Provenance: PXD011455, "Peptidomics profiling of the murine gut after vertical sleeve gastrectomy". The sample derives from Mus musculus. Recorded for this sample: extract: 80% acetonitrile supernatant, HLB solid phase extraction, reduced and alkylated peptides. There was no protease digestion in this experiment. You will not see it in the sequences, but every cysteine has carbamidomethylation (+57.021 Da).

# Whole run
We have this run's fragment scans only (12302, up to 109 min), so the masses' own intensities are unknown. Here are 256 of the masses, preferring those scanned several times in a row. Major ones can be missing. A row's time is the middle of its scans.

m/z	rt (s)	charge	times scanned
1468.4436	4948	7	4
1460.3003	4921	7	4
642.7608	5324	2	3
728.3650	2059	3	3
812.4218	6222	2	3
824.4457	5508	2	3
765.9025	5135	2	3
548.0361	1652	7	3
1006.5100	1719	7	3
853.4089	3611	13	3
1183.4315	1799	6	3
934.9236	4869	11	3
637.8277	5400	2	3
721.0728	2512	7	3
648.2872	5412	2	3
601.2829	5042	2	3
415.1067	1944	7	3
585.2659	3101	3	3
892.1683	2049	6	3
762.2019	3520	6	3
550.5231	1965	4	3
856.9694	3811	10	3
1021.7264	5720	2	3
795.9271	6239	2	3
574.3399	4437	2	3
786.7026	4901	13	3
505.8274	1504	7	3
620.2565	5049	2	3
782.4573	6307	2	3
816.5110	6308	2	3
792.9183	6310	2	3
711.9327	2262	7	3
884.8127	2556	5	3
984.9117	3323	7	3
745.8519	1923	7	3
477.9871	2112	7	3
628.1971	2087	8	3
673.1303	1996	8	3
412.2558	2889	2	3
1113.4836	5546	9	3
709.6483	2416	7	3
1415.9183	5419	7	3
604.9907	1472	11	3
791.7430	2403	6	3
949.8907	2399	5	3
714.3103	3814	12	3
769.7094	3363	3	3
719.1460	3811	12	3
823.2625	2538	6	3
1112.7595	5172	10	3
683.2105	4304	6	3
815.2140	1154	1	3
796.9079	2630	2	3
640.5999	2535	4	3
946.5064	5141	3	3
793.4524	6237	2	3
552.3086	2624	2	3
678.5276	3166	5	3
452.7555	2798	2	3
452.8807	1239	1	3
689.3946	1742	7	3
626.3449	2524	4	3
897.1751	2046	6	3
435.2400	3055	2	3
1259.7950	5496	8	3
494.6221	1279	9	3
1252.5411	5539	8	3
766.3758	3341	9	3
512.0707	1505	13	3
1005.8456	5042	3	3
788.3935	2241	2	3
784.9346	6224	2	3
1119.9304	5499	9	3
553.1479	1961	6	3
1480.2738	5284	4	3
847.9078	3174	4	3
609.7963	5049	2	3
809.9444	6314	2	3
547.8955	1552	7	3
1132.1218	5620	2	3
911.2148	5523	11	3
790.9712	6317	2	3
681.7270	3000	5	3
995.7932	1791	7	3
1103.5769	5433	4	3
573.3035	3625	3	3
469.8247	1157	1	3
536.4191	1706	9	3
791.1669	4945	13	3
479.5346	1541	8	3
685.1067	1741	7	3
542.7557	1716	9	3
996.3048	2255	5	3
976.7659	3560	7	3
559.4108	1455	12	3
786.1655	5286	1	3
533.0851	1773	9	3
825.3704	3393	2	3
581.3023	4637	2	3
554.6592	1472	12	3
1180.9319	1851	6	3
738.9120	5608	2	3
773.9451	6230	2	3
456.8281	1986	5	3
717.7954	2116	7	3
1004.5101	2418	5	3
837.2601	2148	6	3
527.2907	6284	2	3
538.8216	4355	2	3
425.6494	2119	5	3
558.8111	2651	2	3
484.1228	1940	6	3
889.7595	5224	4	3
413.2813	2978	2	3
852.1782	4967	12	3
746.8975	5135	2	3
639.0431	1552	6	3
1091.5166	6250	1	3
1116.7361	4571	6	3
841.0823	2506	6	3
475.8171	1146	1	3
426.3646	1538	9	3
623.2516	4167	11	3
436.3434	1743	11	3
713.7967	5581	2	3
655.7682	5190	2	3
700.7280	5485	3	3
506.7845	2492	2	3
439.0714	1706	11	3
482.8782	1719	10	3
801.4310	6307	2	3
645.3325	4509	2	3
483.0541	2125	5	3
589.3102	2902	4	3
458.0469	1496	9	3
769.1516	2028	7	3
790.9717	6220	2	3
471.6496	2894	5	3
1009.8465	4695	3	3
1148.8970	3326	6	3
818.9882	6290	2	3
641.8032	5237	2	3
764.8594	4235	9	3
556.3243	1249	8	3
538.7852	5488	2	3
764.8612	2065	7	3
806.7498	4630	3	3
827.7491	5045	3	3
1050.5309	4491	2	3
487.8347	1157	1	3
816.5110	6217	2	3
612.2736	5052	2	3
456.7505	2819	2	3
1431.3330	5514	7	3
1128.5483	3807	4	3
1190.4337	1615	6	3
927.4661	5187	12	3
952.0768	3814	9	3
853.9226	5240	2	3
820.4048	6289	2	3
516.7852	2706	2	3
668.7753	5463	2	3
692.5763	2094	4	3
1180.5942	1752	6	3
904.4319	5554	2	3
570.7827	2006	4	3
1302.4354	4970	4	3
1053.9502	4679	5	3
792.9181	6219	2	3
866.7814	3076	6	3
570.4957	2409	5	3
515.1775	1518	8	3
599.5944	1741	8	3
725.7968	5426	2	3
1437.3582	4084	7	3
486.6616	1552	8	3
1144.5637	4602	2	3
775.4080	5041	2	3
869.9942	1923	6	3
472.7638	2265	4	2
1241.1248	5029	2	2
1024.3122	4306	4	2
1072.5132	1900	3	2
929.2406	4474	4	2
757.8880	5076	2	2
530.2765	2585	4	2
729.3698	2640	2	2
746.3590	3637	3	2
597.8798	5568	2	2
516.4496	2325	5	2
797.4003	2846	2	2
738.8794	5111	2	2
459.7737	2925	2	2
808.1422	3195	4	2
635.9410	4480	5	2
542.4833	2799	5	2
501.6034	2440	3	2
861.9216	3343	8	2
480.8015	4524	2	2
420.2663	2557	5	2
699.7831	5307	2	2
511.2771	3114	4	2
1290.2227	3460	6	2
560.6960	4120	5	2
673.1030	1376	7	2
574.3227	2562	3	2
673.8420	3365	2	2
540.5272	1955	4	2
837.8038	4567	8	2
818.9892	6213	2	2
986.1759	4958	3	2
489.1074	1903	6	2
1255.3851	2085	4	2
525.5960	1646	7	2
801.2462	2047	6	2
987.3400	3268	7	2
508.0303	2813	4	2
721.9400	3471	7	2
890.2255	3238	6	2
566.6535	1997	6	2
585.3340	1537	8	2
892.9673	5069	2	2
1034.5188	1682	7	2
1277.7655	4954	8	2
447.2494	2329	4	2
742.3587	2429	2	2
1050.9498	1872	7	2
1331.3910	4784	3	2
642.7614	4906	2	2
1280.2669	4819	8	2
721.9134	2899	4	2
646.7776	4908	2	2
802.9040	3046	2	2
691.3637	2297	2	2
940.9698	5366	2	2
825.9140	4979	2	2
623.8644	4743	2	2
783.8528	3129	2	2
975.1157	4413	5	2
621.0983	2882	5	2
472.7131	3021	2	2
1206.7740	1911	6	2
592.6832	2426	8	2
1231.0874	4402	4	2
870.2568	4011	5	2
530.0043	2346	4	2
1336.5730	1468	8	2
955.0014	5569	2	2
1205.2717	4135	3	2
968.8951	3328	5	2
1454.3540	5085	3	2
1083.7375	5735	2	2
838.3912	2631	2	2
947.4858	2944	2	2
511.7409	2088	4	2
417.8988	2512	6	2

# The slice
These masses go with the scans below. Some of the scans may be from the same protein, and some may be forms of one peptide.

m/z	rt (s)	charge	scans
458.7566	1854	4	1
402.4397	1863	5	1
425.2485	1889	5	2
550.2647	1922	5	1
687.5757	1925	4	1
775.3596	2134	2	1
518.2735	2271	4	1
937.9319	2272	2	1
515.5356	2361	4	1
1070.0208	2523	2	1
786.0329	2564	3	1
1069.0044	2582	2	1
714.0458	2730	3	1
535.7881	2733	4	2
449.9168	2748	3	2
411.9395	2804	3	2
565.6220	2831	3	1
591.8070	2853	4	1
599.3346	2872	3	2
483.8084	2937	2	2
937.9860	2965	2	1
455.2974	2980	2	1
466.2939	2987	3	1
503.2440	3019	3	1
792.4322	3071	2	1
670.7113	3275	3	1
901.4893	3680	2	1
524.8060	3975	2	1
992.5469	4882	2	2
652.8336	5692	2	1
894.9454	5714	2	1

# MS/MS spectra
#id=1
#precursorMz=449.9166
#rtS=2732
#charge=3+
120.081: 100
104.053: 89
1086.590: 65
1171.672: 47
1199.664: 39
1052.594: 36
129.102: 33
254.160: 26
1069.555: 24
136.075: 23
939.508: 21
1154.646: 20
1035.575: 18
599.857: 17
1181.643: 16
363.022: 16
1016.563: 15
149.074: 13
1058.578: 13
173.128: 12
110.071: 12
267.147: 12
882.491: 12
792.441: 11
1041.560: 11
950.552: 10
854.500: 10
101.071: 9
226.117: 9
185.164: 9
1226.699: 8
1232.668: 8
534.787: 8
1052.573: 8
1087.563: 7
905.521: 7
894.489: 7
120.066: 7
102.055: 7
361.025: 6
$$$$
Sequence: RPKPQQFFGLM-(-0.98) [0.90]
Interpreted peaks: 101.07 imm. Q, 104.05 imm. M, 120.08 imm. F, 149.07 y1, 226.12 internal-PQ, 254.16 b2, 534.79 b9-H2O²⁺, 854.50 a7, 882.49 b7, 1058.58 a9, 1069.56 b9-NH3, 1086.59 b9, 1171.67 a10, 1181.64 b10-H2O, 1199.66 b10

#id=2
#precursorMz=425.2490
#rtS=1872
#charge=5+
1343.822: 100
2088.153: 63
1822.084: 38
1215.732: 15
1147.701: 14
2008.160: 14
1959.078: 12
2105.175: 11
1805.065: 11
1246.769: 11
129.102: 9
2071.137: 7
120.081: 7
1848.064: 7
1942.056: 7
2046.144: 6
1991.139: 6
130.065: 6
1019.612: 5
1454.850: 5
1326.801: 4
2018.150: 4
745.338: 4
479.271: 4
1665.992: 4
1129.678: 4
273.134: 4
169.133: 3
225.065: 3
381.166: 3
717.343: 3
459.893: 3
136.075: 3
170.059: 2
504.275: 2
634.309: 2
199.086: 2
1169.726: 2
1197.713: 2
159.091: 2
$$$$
Sequence: NWRPPQPVKGRVVRASFK [0.90]
Interpreted peaks: 120.08 imm. F, 129.10 y1-H2O, 159.09 imm. W, 273.13 a2, 479.27 internal-RPPQ, 634.31 b5-NH3, 1019.61 y9, 1147.70 y10, 1246.77 y11, 1326.80 y12-NH3, 1343.82 y12, 1454.85 y13-NH3, 1665.99 y15, 1805.07 y16-NH3, 1822.08 y16, 1959.08 b17-NH3, 1991.14 y17-NH3, 2008.16 y17

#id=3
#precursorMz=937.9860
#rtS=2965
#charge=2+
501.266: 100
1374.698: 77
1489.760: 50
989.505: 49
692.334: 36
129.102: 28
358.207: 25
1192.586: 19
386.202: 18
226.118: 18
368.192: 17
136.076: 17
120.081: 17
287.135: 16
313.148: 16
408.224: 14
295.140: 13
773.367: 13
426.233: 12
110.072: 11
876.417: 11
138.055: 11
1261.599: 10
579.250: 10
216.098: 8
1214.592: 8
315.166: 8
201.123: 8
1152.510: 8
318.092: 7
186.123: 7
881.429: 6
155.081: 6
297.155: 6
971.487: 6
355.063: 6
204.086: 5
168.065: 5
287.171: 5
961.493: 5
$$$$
Sequence: ATGGVPTVPHESQIPGASLG [0.90]
Interpreted peaks: 110.07 imm. H, 155.08 b2-H2O, 201.12 internal-TV, 216.10 internal-SQ, 226.12 internal-PGA, 287.14 b4, 313.15 internal-PGAS, 315.17 internal-TGGV, 358.21 a5, 368.19 b5-H2O, 386.20 b5, 426.23 internal-SQIP, 501.27 y6, 579.25 internal-PHESQ, 692.33 internal-PHESQI, 1192.59 y12, 1374.70 b14, 1489.76 y15

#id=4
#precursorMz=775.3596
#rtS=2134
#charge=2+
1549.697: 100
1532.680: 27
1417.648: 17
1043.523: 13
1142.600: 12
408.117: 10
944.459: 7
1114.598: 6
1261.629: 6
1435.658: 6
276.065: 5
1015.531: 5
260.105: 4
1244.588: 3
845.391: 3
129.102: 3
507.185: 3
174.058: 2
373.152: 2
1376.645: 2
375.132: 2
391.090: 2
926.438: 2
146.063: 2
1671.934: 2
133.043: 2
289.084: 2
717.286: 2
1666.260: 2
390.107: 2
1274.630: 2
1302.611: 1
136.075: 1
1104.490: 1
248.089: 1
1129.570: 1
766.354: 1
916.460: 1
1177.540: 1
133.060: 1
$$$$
Sequence: (+42.01)-MDSQGRKVVVCDN [0.99]
Interpreted peaks: 133.04 imm. C(cam), 133.06 y1, 146.06 a1, 174.06 b1, 248.09 y2, 289.08 b2, 375.13 internal-VCD, 390.11 y3-H2O, 391.09 y3-NH3, 408.12 y3, 507.19 y4, 717.29 b6, 766.35 parent-H2O²⁺, 845.39 b7, 916.46 a8, 926.44 b8-H2O, 944.46 b8, 1015.53 a9, 1043.52 b9, 1114.60 a10, 1142.60 b10, 1244.59 y11-NH3, 1261.63 y11, 1274.63 a11, 1302.61 b11, 1376.65 y12, 1417.65 b12, 1549.70 parent

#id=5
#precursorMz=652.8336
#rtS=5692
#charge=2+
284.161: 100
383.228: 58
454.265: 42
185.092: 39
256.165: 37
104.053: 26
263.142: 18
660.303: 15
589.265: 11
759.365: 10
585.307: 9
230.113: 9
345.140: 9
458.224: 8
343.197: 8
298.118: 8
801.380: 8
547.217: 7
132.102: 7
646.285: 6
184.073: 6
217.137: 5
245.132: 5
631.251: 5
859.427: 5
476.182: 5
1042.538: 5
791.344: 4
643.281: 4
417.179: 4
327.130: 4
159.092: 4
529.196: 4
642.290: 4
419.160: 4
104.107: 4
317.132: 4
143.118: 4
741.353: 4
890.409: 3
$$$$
Sequence: (+42.01)-AAVVAMDTQLML [0.99]
Interpreted peaks: 104.05 imm. M, 132.10 y1, 185.09 b2, 230.11 internal-TQ, 245.13 y2-H2O, 256.17 a3, 263.14 y2, 284.16 b3, 327.13 internal-DTQ-H2O, 343.20 internal-TQL, 345.14 internal-DTQ, 383.23 b4, 417.18 internal-VAMD, 419.16 internal-AMDT, 454.27 b5, 458.22 internal-DTQL, 476.18 internal-MDTQ, 585.31 b6, 801.38 b8

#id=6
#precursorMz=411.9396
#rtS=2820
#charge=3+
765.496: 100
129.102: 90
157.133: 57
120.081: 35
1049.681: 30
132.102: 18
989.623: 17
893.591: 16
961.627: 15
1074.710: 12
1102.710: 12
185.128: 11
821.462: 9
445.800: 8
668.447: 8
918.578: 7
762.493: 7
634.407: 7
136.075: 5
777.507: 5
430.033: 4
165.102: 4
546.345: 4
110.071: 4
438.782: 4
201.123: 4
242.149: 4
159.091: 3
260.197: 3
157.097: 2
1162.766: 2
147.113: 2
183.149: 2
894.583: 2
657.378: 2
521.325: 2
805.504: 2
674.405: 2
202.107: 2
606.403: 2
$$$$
Sequence: AIGVKPPRGILL [0.99]
Interpreted peaks: 129.10 internal-GV-CO, 132.10 y1, 157.10 internal-GV, 157.13 a2, 185.13 b2, 242.15 b3, 634.41 internal-PPRGIL, 668.45 y6, 765.50 y7, 893.59 y8, 961.63 a10, 989.62 b10, 1049.68 y10, 1074.71 a11, 1102.71 b11, 1162.77 y11

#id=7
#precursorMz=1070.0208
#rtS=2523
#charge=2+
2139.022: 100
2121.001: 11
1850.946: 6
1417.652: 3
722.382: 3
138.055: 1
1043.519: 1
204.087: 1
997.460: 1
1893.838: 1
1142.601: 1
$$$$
Against scan 4, this peptide measures about 589.32 Da heavier. Shared peaks include scan 4's b9, b10 and b12. Moved by the same mass: scan 4's y1 to 722.38 (y7 here), y3 to 997.46 (y9 here), y11 to 1850.95 (y17 here).
Sequence: (+42.01)-MDSQGRKVVVCDNGTGFVK [0.90]
Interpreted peaks: 722.38 y7, 997.46 y9, 1043.52 b9, 1142.60 b10, 1417.65 b12, 1850.95 y17, 1893.84 b17, 2139.02 parent

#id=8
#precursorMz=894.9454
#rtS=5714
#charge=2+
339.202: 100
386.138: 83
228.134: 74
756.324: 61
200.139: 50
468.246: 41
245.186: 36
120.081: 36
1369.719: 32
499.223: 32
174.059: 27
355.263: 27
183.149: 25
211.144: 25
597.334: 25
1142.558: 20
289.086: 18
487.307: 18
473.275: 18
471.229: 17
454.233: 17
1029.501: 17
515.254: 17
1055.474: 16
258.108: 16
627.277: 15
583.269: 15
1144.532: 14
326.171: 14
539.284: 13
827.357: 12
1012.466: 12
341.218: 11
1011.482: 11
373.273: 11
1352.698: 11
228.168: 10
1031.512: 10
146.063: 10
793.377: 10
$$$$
Sequence: (+42.01)-MDPLQEANGTFALNLL [0.99]
Interpreted peaks: 120.08 imm. F, 146.06 a1, 174.06 b1, 245.19 y2, 289.09 b2, 326.17 internal-DPL, 339.20 internal-PLQ, 341.22 y3-H2O, 386.14 b3, 454.23 internal-DPLQ, 468.25 internal-PLQE, 471.23 a4, 499.22 b4, 539.28 internal-PLQEA, 627.28 b5, 756.32 b6, 827.36 b7

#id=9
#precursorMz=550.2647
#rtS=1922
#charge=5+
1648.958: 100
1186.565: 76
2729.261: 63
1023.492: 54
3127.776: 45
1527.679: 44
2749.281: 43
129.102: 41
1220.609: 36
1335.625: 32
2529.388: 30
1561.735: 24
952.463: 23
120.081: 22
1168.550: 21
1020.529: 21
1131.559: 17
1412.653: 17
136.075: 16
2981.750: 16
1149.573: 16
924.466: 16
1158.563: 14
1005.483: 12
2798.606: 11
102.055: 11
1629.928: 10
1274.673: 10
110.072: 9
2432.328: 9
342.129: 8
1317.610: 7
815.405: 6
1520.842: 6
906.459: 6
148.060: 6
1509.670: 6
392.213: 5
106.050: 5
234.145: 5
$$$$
Sequence: EERLTWHAYPEDAENKEKESAKS [0.99]
Interpreted peaks: 102.06 a1, 106.05 y1, 110.07 imm. H, 136.08 imm. Y, 234.15 y2, 342.13 internal-PED, 392.21 y4, 815.41 b6, 924.47 a7, 952.46 b7, 1005.48 b8-H2O, 1020.53 y9, 1023.49 b8, 1131.56 y10-H2O, 1149.57 y10, 1158.56 a9, 1168.55 b9-H2O, 1186.57 b9, 1220.61 y11, 1317.61 y12-H2O, 1335.63 y12, 1412.65 b11, 1509.67 b12-H2O, 1527.68 b12, 1561.74 y14

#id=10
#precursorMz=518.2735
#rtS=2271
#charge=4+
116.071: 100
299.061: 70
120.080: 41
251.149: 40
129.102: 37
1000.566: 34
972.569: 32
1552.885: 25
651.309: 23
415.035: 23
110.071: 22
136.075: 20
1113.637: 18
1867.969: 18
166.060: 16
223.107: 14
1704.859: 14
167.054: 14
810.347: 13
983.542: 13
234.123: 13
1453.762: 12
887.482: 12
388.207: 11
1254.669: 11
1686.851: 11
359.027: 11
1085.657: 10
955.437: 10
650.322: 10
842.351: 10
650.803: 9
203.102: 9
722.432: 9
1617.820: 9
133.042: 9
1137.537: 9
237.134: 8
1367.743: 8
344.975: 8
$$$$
Sequence: IHHVKTNGILFCGRFSSP [0.99]
Interpreted peaks: 110.07 imm. H, 116.07 y1, 120.08 imm. F, 133.04 imm. C(cam), 203.10 y2, 237.13 internal-HV, 251.15 b2, 388.21 b3, 650.32 y6, 810.35 y7, 887.48 b8, 972.57 a9, 983.54 b9-NH3, 1000.57 b9, 1867.97 b16

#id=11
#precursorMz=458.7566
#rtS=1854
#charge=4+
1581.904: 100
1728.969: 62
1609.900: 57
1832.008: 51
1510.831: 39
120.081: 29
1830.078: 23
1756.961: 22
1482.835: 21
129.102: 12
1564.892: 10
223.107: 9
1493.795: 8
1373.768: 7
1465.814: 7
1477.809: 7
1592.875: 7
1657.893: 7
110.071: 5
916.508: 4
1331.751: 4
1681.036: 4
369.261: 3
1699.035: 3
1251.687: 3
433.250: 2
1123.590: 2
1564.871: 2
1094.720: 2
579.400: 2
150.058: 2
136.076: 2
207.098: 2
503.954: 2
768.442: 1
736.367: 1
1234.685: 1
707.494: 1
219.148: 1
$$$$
Sequence: (+42.01)-SRQVVRSSKFRHVFG [0.90]
Interpreted peaks: 110.07 imm. H, 120.08 imm. F, 223.11 y2, 768.44 b6, 916.51 parent²⁺, 1373.77 b11, 1482.84 a12, 1493.80 b12-NH3, 1510.83 b12, 1581.90 a13, 1592.88 b13-NH3, 1609.90 b13, 1728.97 a14, 1756.96 b14
Probable second peptide in the scan: IRVPLKKMKSIRETM, 4+, precursor 458.28. Ions: 150.06 y1, 369.26 b3, 579.40 b5, 707.49 b6, 736.37 y6, 1094.72 b9, 1123.59 y9, 1251.69 y10

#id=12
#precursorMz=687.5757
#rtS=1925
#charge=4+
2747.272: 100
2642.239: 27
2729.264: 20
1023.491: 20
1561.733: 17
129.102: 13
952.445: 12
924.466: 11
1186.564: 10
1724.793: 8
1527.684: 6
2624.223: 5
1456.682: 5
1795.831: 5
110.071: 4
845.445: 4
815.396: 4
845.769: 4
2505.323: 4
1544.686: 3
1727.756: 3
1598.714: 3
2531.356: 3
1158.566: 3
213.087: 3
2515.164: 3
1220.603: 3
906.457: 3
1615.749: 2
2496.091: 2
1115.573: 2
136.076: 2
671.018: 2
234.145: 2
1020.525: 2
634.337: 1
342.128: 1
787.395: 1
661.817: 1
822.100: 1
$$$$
Same neutral mass as scan 9, in a different charge state and at about the same time. Recurring here: scan 9's b7, b8, b9, b12, y2, y9, y11 and y14.
Sequence: EERLTWHAYPEDAENKEKESAKS [0.90]
Interpreted peaks: 110.07 imm. H, 136.08 imm. Y, 234.15 y2, 342.13 internal-PED, 815.40 b6, 924.47 a7, 952.45 b7, 1020.53 y9, 1023.49 b8, 1158.57 a9, 1186.56 b9, 1220.60 y11, 1527.68 b12, 1544.69 y14-NH3, 1561.73 y14, 1598.71 b13, 1724.79 y15, 1727.76 b14, 1795.83 y16, 2624.22 b22-H2O, 2642.24 b22, 2747.27 parent

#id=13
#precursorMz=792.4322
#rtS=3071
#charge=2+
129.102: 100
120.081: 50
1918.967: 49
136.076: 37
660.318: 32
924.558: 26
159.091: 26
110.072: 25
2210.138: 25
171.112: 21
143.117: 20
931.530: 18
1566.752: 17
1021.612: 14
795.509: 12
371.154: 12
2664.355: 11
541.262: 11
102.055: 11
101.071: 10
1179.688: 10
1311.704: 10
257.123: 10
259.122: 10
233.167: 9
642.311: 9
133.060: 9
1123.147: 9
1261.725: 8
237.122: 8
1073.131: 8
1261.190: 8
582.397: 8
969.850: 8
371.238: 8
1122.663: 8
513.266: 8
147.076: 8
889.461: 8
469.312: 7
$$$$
Sequence: GIVKALNVEPDGTGLT [0.90]
Interpreted peaks: 102.06 y1-H2O, 143.12 a2, 171.11 b2, 371.15 internal-PDGT, 469.31 b5, 541.26 internal-PDGTGL, 582.40 b6, 642.31 y7-H2O, 660.32 y7, 795.51 b8, 924.56 b9, 1021.61 b10

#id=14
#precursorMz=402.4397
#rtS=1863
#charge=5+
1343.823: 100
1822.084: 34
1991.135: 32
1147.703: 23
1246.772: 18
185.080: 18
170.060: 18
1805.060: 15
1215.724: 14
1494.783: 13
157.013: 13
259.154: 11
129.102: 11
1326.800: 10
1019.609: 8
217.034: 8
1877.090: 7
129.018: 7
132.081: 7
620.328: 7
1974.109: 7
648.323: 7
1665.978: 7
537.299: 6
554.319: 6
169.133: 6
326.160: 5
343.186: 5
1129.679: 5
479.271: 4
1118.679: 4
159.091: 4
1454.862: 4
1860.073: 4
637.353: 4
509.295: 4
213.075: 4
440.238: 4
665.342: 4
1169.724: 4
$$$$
Compared with scan 2, this peptide measures about 114.05 Da lighter. The peaks in common include that scan's y9, y10, y11, y12, y15 and y16.
Sequence: WRPPQPVKGRVVRASFK [0.99]
Interpreted peaks: 129.10 y1-H2O, 159.09 imm. W, 326.16 b2-NH3, 343.19 b2, 440.24 b3, 479.27 internal-RPPQ, 648.32 b5-NH3, 1019.61 y9, 1147.70 y10, 1246.77 y11, 1326.80 y12-NH3, 1343.82 y12, 1454.86 y13-NH3, 1665.98 y15, 1805.06 y16-NH3, 1822.08 y16

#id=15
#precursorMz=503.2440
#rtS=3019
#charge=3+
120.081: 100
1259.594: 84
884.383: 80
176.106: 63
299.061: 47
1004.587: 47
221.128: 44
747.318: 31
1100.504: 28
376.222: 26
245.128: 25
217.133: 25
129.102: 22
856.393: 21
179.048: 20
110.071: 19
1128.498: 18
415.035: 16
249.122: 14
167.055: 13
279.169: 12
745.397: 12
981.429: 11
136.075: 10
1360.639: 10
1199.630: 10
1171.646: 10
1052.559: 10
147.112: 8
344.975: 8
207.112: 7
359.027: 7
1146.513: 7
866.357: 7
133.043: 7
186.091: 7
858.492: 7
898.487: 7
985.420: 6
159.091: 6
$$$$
Sequence: FTPRFCADHPFL [0.90]
Interpreted peaks: 110.07 imm. H, 120.08 imm. F, 133.04 imm. C(cam), 221.13 a2, 249.12 b2, 279.17 y2, 376.22 y3, 747.32 internal-PRFCAD, 1259.59 y10, 1360.64 y11

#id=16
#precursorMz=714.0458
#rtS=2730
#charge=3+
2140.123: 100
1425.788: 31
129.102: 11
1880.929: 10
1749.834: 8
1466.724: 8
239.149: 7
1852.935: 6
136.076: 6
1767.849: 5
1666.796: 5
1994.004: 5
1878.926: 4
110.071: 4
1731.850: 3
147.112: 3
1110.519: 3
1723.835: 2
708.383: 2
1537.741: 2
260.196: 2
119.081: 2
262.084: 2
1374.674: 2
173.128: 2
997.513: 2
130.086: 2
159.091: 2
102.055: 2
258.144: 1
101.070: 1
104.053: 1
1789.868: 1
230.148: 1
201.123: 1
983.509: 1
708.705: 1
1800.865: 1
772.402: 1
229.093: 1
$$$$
Sequence: VRWFHRDLSGPDAETLLK [0.90]
Interpreted peaks: 102.06 imm. E, 110.07 imm. H, 129.10 y1-H2O, 130.09 y1-NH3, 147.11 y1, 159.09 imm. W, 239.15 b2-NH3, 258.14 internal-LSG, 260.20 y2, 772.40 y7-NH3, 997.51 b7, 1466.72 b12, 1666.80 b14, 1749.83 b15-H2O, 1767.85 b15, 1852.94 a16, 1880.93 b16, 1994.00 b17, 2140.12 parent

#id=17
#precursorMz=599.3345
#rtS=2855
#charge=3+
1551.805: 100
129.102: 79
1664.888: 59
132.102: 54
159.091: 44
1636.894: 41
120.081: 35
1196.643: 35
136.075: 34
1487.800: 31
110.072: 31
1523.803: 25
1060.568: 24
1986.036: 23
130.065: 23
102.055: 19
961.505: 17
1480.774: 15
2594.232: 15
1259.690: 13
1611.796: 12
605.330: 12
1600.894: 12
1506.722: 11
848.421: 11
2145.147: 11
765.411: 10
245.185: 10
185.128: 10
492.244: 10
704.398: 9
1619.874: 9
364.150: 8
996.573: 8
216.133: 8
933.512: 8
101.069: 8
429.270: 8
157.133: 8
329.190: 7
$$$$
Sequence: SKKM(+15.99)VEEIVKYEALL [0.98]
Interpreted peaks: 102.06 imm. E, 132.10 y1, 136.08 imm. Y, 216.13 b2, 245.19 y2, 364.15 internal-YEA, 492.24 internal-KYEA, 848.42 b7, 961.51 b8, 996.57 b9-CH4SO, 1060.57 b9, 1480.77 b12, 1487.80 b13-CH4SO, 1523.80 a13, 1551.81 b13, 1600.89 b14-CH4SO, 1636.89 a14, 1664.89 b14

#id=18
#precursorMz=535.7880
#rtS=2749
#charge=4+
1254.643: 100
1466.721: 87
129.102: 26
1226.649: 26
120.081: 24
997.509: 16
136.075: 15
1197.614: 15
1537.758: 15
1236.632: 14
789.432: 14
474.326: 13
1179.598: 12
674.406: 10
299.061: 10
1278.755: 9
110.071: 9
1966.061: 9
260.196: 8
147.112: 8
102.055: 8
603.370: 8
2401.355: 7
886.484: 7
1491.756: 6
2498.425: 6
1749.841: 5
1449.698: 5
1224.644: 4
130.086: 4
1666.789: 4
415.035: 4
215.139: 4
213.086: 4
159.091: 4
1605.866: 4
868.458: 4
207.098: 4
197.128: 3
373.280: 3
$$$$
The same neutral mass as scan 16, at another charge and at about the same time. Shared peaks include that scan's b7, b12, b14, y1 and y2.
Sequence: VRWFHRDLSGPDAETLLK [0.99]
Interpreted peaks: 102.06 imm. E, 110.07 imm. H, 120.08 b2-NH3²⁺, 129.10 y1-H2O, 130.09 y1-NH3, 147.11 y1, 159.09 imm. W, 197.13 internal-TL-H2O, 213.09 internal-PD, 215.14 internal-TL, 260.20 y2, 373.28 y3, 474.33 y4, 603.37 y5, 674.41 y6, 789.43 y7, 886.48 y8, 997.51 b7, 1197.61 b9, 1226.65 a10, 1236.63 b10-H2O, 1254.64 b10, 1449.70 b12-NH3, 1466.72 b12, 1537.76 b13, 1666.79 b14, 1749.84 b15-H2O

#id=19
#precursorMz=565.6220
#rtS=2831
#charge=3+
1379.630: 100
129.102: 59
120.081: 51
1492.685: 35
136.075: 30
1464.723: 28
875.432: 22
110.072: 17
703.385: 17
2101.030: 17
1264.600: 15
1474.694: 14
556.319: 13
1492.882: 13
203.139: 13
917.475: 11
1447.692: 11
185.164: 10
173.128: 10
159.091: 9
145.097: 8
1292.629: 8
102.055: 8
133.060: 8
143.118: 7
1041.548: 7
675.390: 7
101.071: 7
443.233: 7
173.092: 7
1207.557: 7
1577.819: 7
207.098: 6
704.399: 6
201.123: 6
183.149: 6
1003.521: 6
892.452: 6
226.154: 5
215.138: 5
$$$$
Sequence: TANRLFGDKTCDLLA [0.99]
Interpreted peaks: 120.08 imm. F, 145.10 a2, 173.09 b2, 203.14 y2, 443.23 b4, 556.32 b5, 675.39 a6, 703.39 b6, 875.43 b8, 1003.52 b9, 1264.60 b11, 1379.63 b12, 1474.69 b13-H2O

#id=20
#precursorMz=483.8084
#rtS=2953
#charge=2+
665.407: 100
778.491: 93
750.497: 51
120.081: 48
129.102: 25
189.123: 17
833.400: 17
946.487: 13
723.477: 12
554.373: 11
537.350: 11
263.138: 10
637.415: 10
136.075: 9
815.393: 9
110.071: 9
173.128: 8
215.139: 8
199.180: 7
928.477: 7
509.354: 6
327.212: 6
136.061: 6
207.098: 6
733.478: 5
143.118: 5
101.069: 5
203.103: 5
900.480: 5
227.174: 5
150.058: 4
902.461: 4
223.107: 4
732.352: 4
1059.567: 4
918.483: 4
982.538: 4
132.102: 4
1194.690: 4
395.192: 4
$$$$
Sequence: AVRPLQLLG [0.90]; or RGLIPQLIG [0.05]
The evidence is split between these peptides.
Interpreted peaks, assuming the first: 143.12 a2, 189.12 y2, 199.18 internal-LL-CO, 227.17 internal-LL, 327.21 b3, 509.35 a5, 537.35 b5, 637.42 a6, 665.41 b6, 750.50 a7, 778.49 b7

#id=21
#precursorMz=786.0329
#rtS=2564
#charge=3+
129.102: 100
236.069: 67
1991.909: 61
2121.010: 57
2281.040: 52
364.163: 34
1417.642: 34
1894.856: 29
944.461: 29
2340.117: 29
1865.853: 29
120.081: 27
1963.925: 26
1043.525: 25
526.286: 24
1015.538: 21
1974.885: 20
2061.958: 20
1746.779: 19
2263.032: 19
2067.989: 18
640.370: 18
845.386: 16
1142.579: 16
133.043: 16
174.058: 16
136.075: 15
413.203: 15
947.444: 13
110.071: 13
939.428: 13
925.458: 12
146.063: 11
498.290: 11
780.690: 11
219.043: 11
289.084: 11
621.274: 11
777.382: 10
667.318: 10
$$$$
Against scan 7, the neutral mass is about 217.05 Da heavier. The peaks in common include scan 7's b9, b10 and b12. Shifted by that mass: scan 7's y7 to 939.43 (y9 here), y17 to 2067.99 (y19 here).
Sequence: (+42.01)-MDSQGRKVVVCDNGTGFVKCG [0.99]
Interpreted peaks: 120.08 imm. F, 133.04 imm. C(cam), 146.06 a1, 174.06 b1, 236.07 y2, 289.08 b2, 364.16 y3, 413.20 y8²⁺, 667.32 y6, 845.39 b7, 939.43 y9, 944.46 b8, 1043.53 b9, 1142.58 b10, 1417.64 b12, 1746.78 b16, 1963.93 y18-NH3, 1974.89 b18-H2O, 2067.99 y19, 2121.01 b19, 2263.03 b20-H2O, 2281.04 b20

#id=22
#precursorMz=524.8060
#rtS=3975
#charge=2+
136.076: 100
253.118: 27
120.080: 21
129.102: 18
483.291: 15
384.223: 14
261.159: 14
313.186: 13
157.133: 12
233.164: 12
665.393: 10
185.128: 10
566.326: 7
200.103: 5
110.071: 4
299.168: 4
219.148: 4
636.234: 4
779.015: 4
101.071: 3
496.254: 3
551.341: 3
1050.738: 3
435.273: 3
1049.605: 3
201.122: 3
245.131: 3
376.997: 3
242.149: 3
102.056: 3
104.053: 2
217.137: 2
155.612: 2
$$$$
Sequence: not identified

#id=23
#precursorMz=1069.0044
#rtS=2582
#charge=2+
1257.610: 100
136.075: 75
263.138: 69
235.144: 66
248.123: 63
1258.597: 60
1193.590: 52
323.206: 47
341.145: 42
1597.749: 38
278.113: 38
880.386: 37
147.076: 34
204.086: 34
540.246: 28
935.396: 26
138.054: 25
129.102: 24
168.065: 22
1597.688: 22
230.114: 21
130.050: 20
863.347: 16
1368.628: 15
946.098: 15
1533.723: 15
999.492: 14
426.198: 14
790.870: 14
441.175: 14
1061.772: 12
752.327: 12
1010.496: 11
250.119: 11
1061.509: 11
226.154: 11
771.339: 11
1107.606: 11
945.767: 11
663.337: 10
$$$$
Sequence: VYYNPDQPPKPGM(+15.99)IDSATQ [0.85]
Interpreted peaks: 130.05 y1-NH3, 136.08 imm. Y, 147.08 y1, 226.15 internal-PK, 230.11 y2-H2O, 235.14 a2, 248.12 y2, 250.12 internal-YN-CO, 263.14 b2, 278.11 internal-YN, 323.21 internal-PPK, 341.15 internal-PDQ, 426.20 b3, 441.18 internal-YYN, 540.25 b4, 752.33 b6, 790.87 y15-NH3²⁺, 863.35 b7-NH3, 880.39 b7, 935.40 y9, 1257.61 y12, 1368.63 y13-NH3, 1597.75 y15

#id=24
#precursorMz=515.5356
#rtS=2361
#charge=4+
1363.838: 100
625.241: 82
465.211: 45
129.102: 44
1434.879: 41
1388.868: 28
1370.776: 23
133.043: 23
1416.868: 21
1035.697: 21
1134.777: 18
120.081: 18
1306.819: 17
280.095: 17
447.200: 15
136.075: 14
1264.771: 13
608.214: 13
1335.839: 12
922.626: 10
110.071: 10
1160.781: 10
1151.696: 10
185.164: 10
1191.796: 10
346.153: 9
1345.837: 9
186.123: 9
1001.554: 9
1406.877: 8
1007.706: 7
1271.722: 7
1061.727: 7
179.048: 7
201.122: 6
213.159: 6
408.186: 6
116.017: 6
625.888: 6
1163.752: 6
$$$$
Sequence: (+42.01)-AAIRKKLVIVGDGACGKTC [0.98]
Interpreted peaks: 133.04 imm. C(cam), 179.05 y1, 185.16 internal-LV-CO, 186.12 internal-GK, 213.16 internal-LV, 280.10 y2, 346.15 internal-CGK, 408.19 y3, 447.20 y4-H2O, 465.21 y4, 608.21 y5-NH3, 625.24 y5, 922.63 b8, 1007.71 a9, 1035.70 b9, 1134.78 b10, 1191.80 b11, 1306.82 b12, 1335.84 a13, 1345.84 b13-H2O, 1363.84 b13, 1406.88 a14, 1416.87 b14-H2O, 1434.88 b14

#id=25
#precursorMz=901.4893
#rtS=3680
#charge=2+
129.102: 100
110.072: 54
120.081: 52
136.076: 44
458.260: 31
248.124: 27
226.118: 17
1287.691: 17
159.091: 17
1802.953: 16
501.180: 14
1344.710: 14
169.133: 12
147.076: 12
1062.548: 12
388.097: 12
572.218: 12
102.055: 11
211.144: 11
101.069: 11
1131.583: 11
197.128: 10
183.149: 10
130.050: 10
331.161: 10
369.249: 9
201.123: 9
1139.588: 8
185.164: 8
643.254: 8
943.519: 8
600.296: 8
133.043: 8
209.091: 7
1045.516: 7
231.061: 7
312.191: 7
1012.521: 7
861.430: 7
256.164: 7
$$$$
Sequence: AKAQALVQYLEEPLTQ [0.60]
Interpreted peaks: 102.06 imm. E, 130.05 y1-NH3, 136.08 imm. Y, 147.08 y1, 248.12 y2, 312.19 internal-PLT, 458.26 y4, 1344.71 b12

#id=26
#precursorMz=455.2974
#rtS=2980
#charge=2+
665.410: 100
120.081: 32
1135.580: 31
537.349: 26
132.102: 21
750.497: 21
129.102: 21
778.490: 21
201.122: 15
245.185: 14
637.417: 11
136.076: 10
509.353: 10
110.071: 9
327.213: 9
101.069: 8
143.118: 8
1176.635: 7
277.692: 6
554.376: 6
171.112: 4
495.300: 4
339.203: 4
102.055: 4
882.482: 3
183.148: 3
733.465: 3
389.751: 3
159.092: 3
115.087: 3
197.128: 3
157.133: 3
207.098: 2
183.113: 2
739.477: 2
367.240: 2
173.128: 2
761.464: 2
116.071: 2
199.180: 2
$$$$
Relative to scan 20, the neutral mass is about 57.02 Da lighter. Shared peaks include that scan's b3, b5, b6 and b7. Moved by the same mass: scan 20's y2 to 132.10 (y1 here).
Sequence: AVRPLQLL [0.90]
Interpreted peaks: 101.07 imm. Q, 132.10 y1, 143.12 a2, 171.11 b2, 245.19 y2, 327.21 b3, 339.20 internal-PLQ, 389.75 b7²⁺, 495.30 internal-RPLQ, 509.35 a5, 537.35 b5, 637.42 a6, 665.41 b6, 739.48 y6, 750.50 a7, 761.46 b7-NH3, 778.49 b7

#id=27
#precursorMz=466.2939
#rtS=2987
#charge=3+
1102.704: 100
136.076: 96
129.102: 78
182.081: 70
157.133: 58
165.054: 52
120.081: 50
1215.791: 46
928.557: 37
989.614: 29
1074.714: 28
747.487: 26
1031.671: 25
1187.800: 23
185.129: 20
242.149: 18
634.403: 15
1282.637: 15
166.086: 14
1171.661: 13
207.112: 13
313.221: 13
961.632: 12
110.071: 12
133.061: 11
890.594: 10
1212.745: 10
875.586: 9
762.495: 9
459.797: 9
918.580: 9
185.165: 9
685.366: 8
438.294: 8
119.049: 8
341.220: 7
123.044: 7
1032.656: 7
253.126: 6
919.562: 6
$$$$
Compared with scan 6, this peptide measures about 163.06 Da heavier. The peaks in common include that scan's b2, b3, b10 and b11. Shifted by that mass: that scan's y7 to 928.56 (y8 here), y10 to 1212.75 (y11 here).
Sequence: AIGVKPPRGILLY [0.99]
Interpreted peaks: 136.08 imm. Y, 157.13 a2, 182.08 y1, 185.13 b2, 242.15 b3, 313.22 a4, 341.22 b4, 634.40 internal-PPRGIL, 928.56 y8, 961.63 a10, 989.61 b10, 1074.71 a11, 1102.70 b11, 1187.80 a12, 1212.75 y11, 1215.79 b12

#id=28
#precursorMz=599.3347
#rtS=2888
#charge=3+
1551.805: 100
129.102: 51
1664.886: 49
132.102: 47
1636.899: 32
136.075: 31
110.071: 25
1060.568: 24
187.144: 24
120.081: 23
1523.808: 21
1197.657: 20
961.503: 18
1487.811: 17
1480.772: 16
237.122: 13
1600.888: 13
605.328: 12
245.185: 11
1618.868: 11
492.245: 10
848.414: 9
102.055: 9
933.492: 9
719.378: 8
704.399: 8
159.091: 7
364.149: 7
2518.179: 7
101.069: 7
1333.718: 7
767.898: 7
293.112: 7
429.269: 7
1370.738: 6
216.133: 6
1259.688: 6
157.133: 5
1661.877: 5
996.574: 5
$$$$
Same precursor as scan 17. The peaks in common include that scan's b7, b8, b9, b12, b13, b14, y1 and y2.
Sequence: SKKM(+15.99)VEEIVKYEALL [0.98]
Interpreted peaks: 102.06 imm. E, 132.10 y1, 136.08 imm. Y, 216.13 b2, 245.19 y2, 293.11 internal-YE, 364.15 internal-YEA, 492.25 internal-KYEA, 719.38 b6, 767.90 b13-NH3²⁺, 848.41 b7, 961.50 b8, 996.57 b9-CH4SO, 1060.57 b9, 1333.72 b11-H2O, 1480.77 b12, 1487.81 b13-CH4SO, 1523.81 a13, 1551.81 b13, 1600.89 b14-CH4SO, 1636.90 a14, 1664.89 b14

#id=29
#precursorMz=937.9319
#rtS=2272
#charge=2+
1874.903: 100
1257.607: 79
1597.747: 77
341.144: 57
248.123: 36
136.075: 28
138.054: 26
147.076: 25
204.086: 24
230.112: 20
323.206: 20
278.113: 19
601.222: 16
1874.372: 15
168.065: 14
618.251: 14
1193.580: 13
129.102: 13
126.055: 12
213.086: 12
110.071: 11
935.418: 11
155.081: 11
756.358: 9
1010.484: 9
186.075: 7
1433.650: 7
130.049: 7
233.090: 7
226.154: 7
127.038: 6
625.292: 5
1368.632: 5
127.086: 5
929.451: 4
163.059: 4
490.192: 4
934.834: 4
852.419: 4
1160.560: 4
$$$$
Relative to scan 23, this peptide measures about 262.14 Da lighter. The peaks in common include that scan's y1, y2, y12 and y15. Moved by the same mass: scan 23's b6 to 490.19 (b4 here), b7 to 618.25 (b5 here).
Sequence: YNPDQPPKPGM(+15.99)IDSATQ [0.85]
Interpreted peaks: 127.09 internal-PG-CO, 130.05 y1-NH3, 136.08 imm. Y, 147.08 y1, 155.08 internal-PG, 213.09 internal-PD, 226.15 internal-PK, 230.11 y2-H2O, 248.12 y2, 278.11 b2, 323.21 internal-PPK, 341.14 internal-PDQ, 490.19 b4, 601.22 b5-NH3, 618.25 b5, 935.42 y9, 1160.56 y11, 1257.61 y12, 1368.63 y13-NH3, 1597.75 y15

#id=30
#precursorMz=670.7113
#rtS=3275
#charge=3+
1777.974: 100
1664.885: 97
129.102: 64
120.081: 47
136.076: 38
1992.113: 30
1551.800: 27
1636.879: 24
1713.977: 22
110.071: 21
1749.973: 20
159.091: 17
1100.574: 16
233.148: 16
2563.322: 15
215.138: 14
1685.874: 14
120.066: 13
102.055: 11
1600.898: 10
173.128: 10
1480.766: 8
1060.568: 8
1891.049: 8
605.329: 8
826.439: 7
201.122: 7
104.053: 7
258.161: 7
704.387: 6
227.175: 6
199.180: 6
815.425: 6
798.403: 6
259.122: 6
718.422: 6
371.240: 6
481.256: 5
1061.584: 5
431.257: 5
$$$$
Compared with scan 28, the neutral mass is about 214.13 Da heavier. The peaks in common include that scan's b9, b12, b13 and b14.
Sequence: SKKM(+15.99)VEEIVKYEALLLT [0.90]
Interpreted peaks: 102.06 y1-H2O, 104.05 imm. M, 120.07 y1, 136.08 imm. Y, 199.18 internal-LL-CO, 215.14 y2-H2O, 227.18 internal-LL, 233.15 y2, 481.26 b8²⁺, 1060.57 b9, 1480.77 b12, 1551.80 b13, 1600.90 b14-CH4SO, 1664.89 b14, 1713.98 b15-CH4SO, 1749.97 a15, 1777.97 b15, 1891.05 b16

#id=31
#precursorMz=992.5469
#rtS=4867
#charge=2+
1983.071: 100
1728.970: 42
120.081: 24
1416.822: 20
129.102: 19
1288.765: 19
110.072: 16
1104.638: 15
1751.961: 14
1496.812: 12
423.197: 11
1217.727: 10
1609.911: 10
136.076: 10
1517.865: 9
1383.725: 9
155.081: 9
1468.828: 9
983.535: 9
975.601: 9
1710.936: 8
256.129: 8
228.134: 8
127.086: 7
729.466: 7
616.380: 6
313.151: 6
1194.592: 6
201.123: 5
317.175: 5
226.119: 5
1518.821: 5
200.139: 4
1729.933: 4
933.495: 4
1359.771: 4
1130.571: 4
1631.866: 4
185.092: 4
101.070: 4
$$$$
Sequence: GPTPNTGAALEFVLRNILT [0.99]
Interpreted peaks: 120.08 imm. F, 127.09 a2, 155.08 b2, 228.13 a3, 256.13 b3, 313.15 internal-TPN, 616.38 y5, 729.47 y6, 975.60 y8, 983.54 parent-H2O²⁺, 1104.64 y9, 1217.73 y10, 1288.77 y11, 1416.82 y13, 1517.87 y14, 1710.94 y16-H2O, 1728.97 y16, 1751.96 b17

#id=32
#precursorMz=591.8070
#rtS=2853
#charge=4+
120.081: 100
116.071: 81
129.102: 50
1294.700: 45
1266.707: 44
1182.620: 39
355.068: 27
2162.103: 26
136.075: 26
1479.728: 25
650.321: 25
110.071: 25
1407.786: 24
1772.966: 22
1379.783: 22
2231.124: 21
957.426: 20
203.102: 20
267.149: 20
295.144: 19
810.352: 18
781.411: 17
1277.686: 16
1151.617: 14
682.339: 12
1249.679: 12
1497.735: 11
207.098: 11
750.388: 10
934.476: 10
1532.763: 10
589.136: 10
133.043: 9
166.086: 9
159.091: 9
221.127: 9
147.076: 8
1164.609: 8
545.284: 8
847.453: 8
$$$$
Relative to scan 10, this peptide measures about 294.13 Da heavier. Recurring here: scan 10's y1, y2, y6 and y7. Moved by the same mass: scan 10's b2 to 545.28 (b4 here), b3 to 682.34 (b5 here), b9 to 1294.70 (b11 here), b16 to 2162.10 (b18 here).
Sequence: FFIHHVKTNGILFCGRFSSP [0.99]
Interpreted peaks: 110.07 imm. H, 116.07 y1, 120.08 imm. F, 133.04 imm. C(cam), 203.10 y2, 267.15 a2, 295.14 b2, 545.28 b4, 650.32 y6, 682.34 b5, 750.39 b19³⁺, 781.41 b6, 810.35 y7, 957.43 y8, 1266.71 a11, 1277.69 b11-NH3, 1294.70 b11, 1379.78 a12, 1407.79 b12, 2162.10 b18, 2231.12 b19-H2O

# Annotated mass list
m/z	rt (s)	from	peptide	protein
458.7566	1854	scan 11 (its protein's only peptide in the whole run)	(+42.01)-SRQVVRSSKFRHVFG	Coro1a (rests on one peptide)
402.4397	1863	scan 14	WRPPQPVKGRVVRASFK	Ca3
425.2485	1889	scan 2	NWRPPQPVKGRVVRASFK	Ca3
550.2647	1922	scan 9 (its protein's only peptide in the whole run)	EERLTWHAYPEDAENKEKESAKS	Cbx5 (rests on one peptide)
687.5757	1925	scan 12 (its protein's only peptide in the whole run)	EERLTWHAYPEDAENKEKESAKS	Cbx5 (rests on one peptide)
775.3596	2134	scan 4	(+42.01)-MDSQGRKVVVCDN	Actr2
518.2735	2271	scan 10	IHHVKTNGILFCGRFSSP	Serpinb6
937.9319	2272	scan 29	YNPDQPPKPGM(+15.99)IDSATQ	Fgg
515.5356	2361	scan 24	(+42.01)-AAIRKKLVIVGDGACGKTC	Rhoa (or a close relative)
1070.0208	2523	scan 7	(+42.01)-MDSQGRKVVVCDNGTGFVK	Actr2
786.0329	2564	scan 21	(+42.01)-MDSQGRKVVVCDNGTGFVKCG	Actr2
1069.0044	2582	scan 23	VYYNPDQPPKPGM(+15.99)IDSATQ	Fgg
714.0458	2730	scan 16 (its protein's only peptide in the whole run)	VRWFHRDLSGPDAETLLK	Ptpn6 (rests on one peptide)
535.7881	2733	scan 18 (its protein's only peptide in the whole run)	VRWFHRDLSGPDAETLLK	Ptpn6 (rests on one peptide)
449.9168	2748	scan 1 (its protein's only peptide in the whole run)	RPKPQQFFGLM-(-0.98)	Tac1 (rests on one peptide)
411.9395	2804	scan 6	AIGVKPPRGILL	Vcp
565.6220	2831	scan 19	TANRLFGDKTCDLLA	Serpinb6
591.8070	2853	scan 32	FFIHHVKTNGILFCGRFSSP	Serpinb6
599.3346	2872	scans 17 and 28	SKKM(+15.99)VEEIVKYEALL	Fgg
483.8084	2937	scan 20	AVRPLQLLG	Wfdc21
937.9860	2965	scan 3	ATGGVPTVPHESQIPGASLG	Gsr
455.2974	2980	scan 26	AVRPLQLL	Wfdc21
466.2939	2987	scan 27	AIGVKPPRGILLY	Vcp
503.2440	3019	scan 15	FTPRFCADHPFL	Serpinb6
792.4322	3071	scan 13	GIVKALNVEPDGTGLT	Prdx5
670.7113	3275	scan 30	SKKM(+15.99)VEEIVKYEALLLT	Fgg
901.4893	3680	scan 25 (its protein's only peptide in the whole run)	AKAQALVQYLEEPLTQ (uncertain)	Lamtor2, if the peptide is right (rests on one peptide)
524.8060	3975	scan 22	no label	-
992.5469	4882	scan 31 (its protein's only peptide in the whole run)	GPTPNTGAALEFVLRNILT	Col6a3 (rests on one peptide)
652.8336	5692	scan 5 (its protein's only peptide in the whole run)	(+42.01)-AAVVAMDTQLML	Dennd10 (rests on one peptide)
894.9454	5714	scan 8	(+42.01)-MDPLQEANGTFALNLL	Serpinb6

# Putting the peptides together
- Scans 2 and 14: 2 peptides of Carbonic anhydrase 3 (Ca3, P16015). These scans cover residues 243-260 of its 260 residues.
- Scans 4, 7 and 21: 3 peptides of Actin-related protein 2 (Actr2, P61161). These scans cover residues 1-21 of its 394 residues.
- Scans 6 and 27: 2 peptides of Transitional endoplasmic reticulum ATPase (Vcp, Q01853). These scans cover residues 232-244 of its 806 residues.
- Scans 8, 10, 15, 19 and 32: 5 peptides of Serpin B6 (Serpinb6, Q60854). These scans cover residues 1-16, 92-106 and 347-378 of its 378 residues.
- Scans 17, 23, 28, 29 and 30: 4 peptides of Fibrinogen gamma chain (Fgg, Q8VCM7). These scans cover residues 91-109 and 111-127 of its 436 residues.
- Scans 20 and 26: 2 peptides of Protein Wfdc21 (Wfdc21, Q8BTE6). These scans cover residues 25-33 of its 63 residues.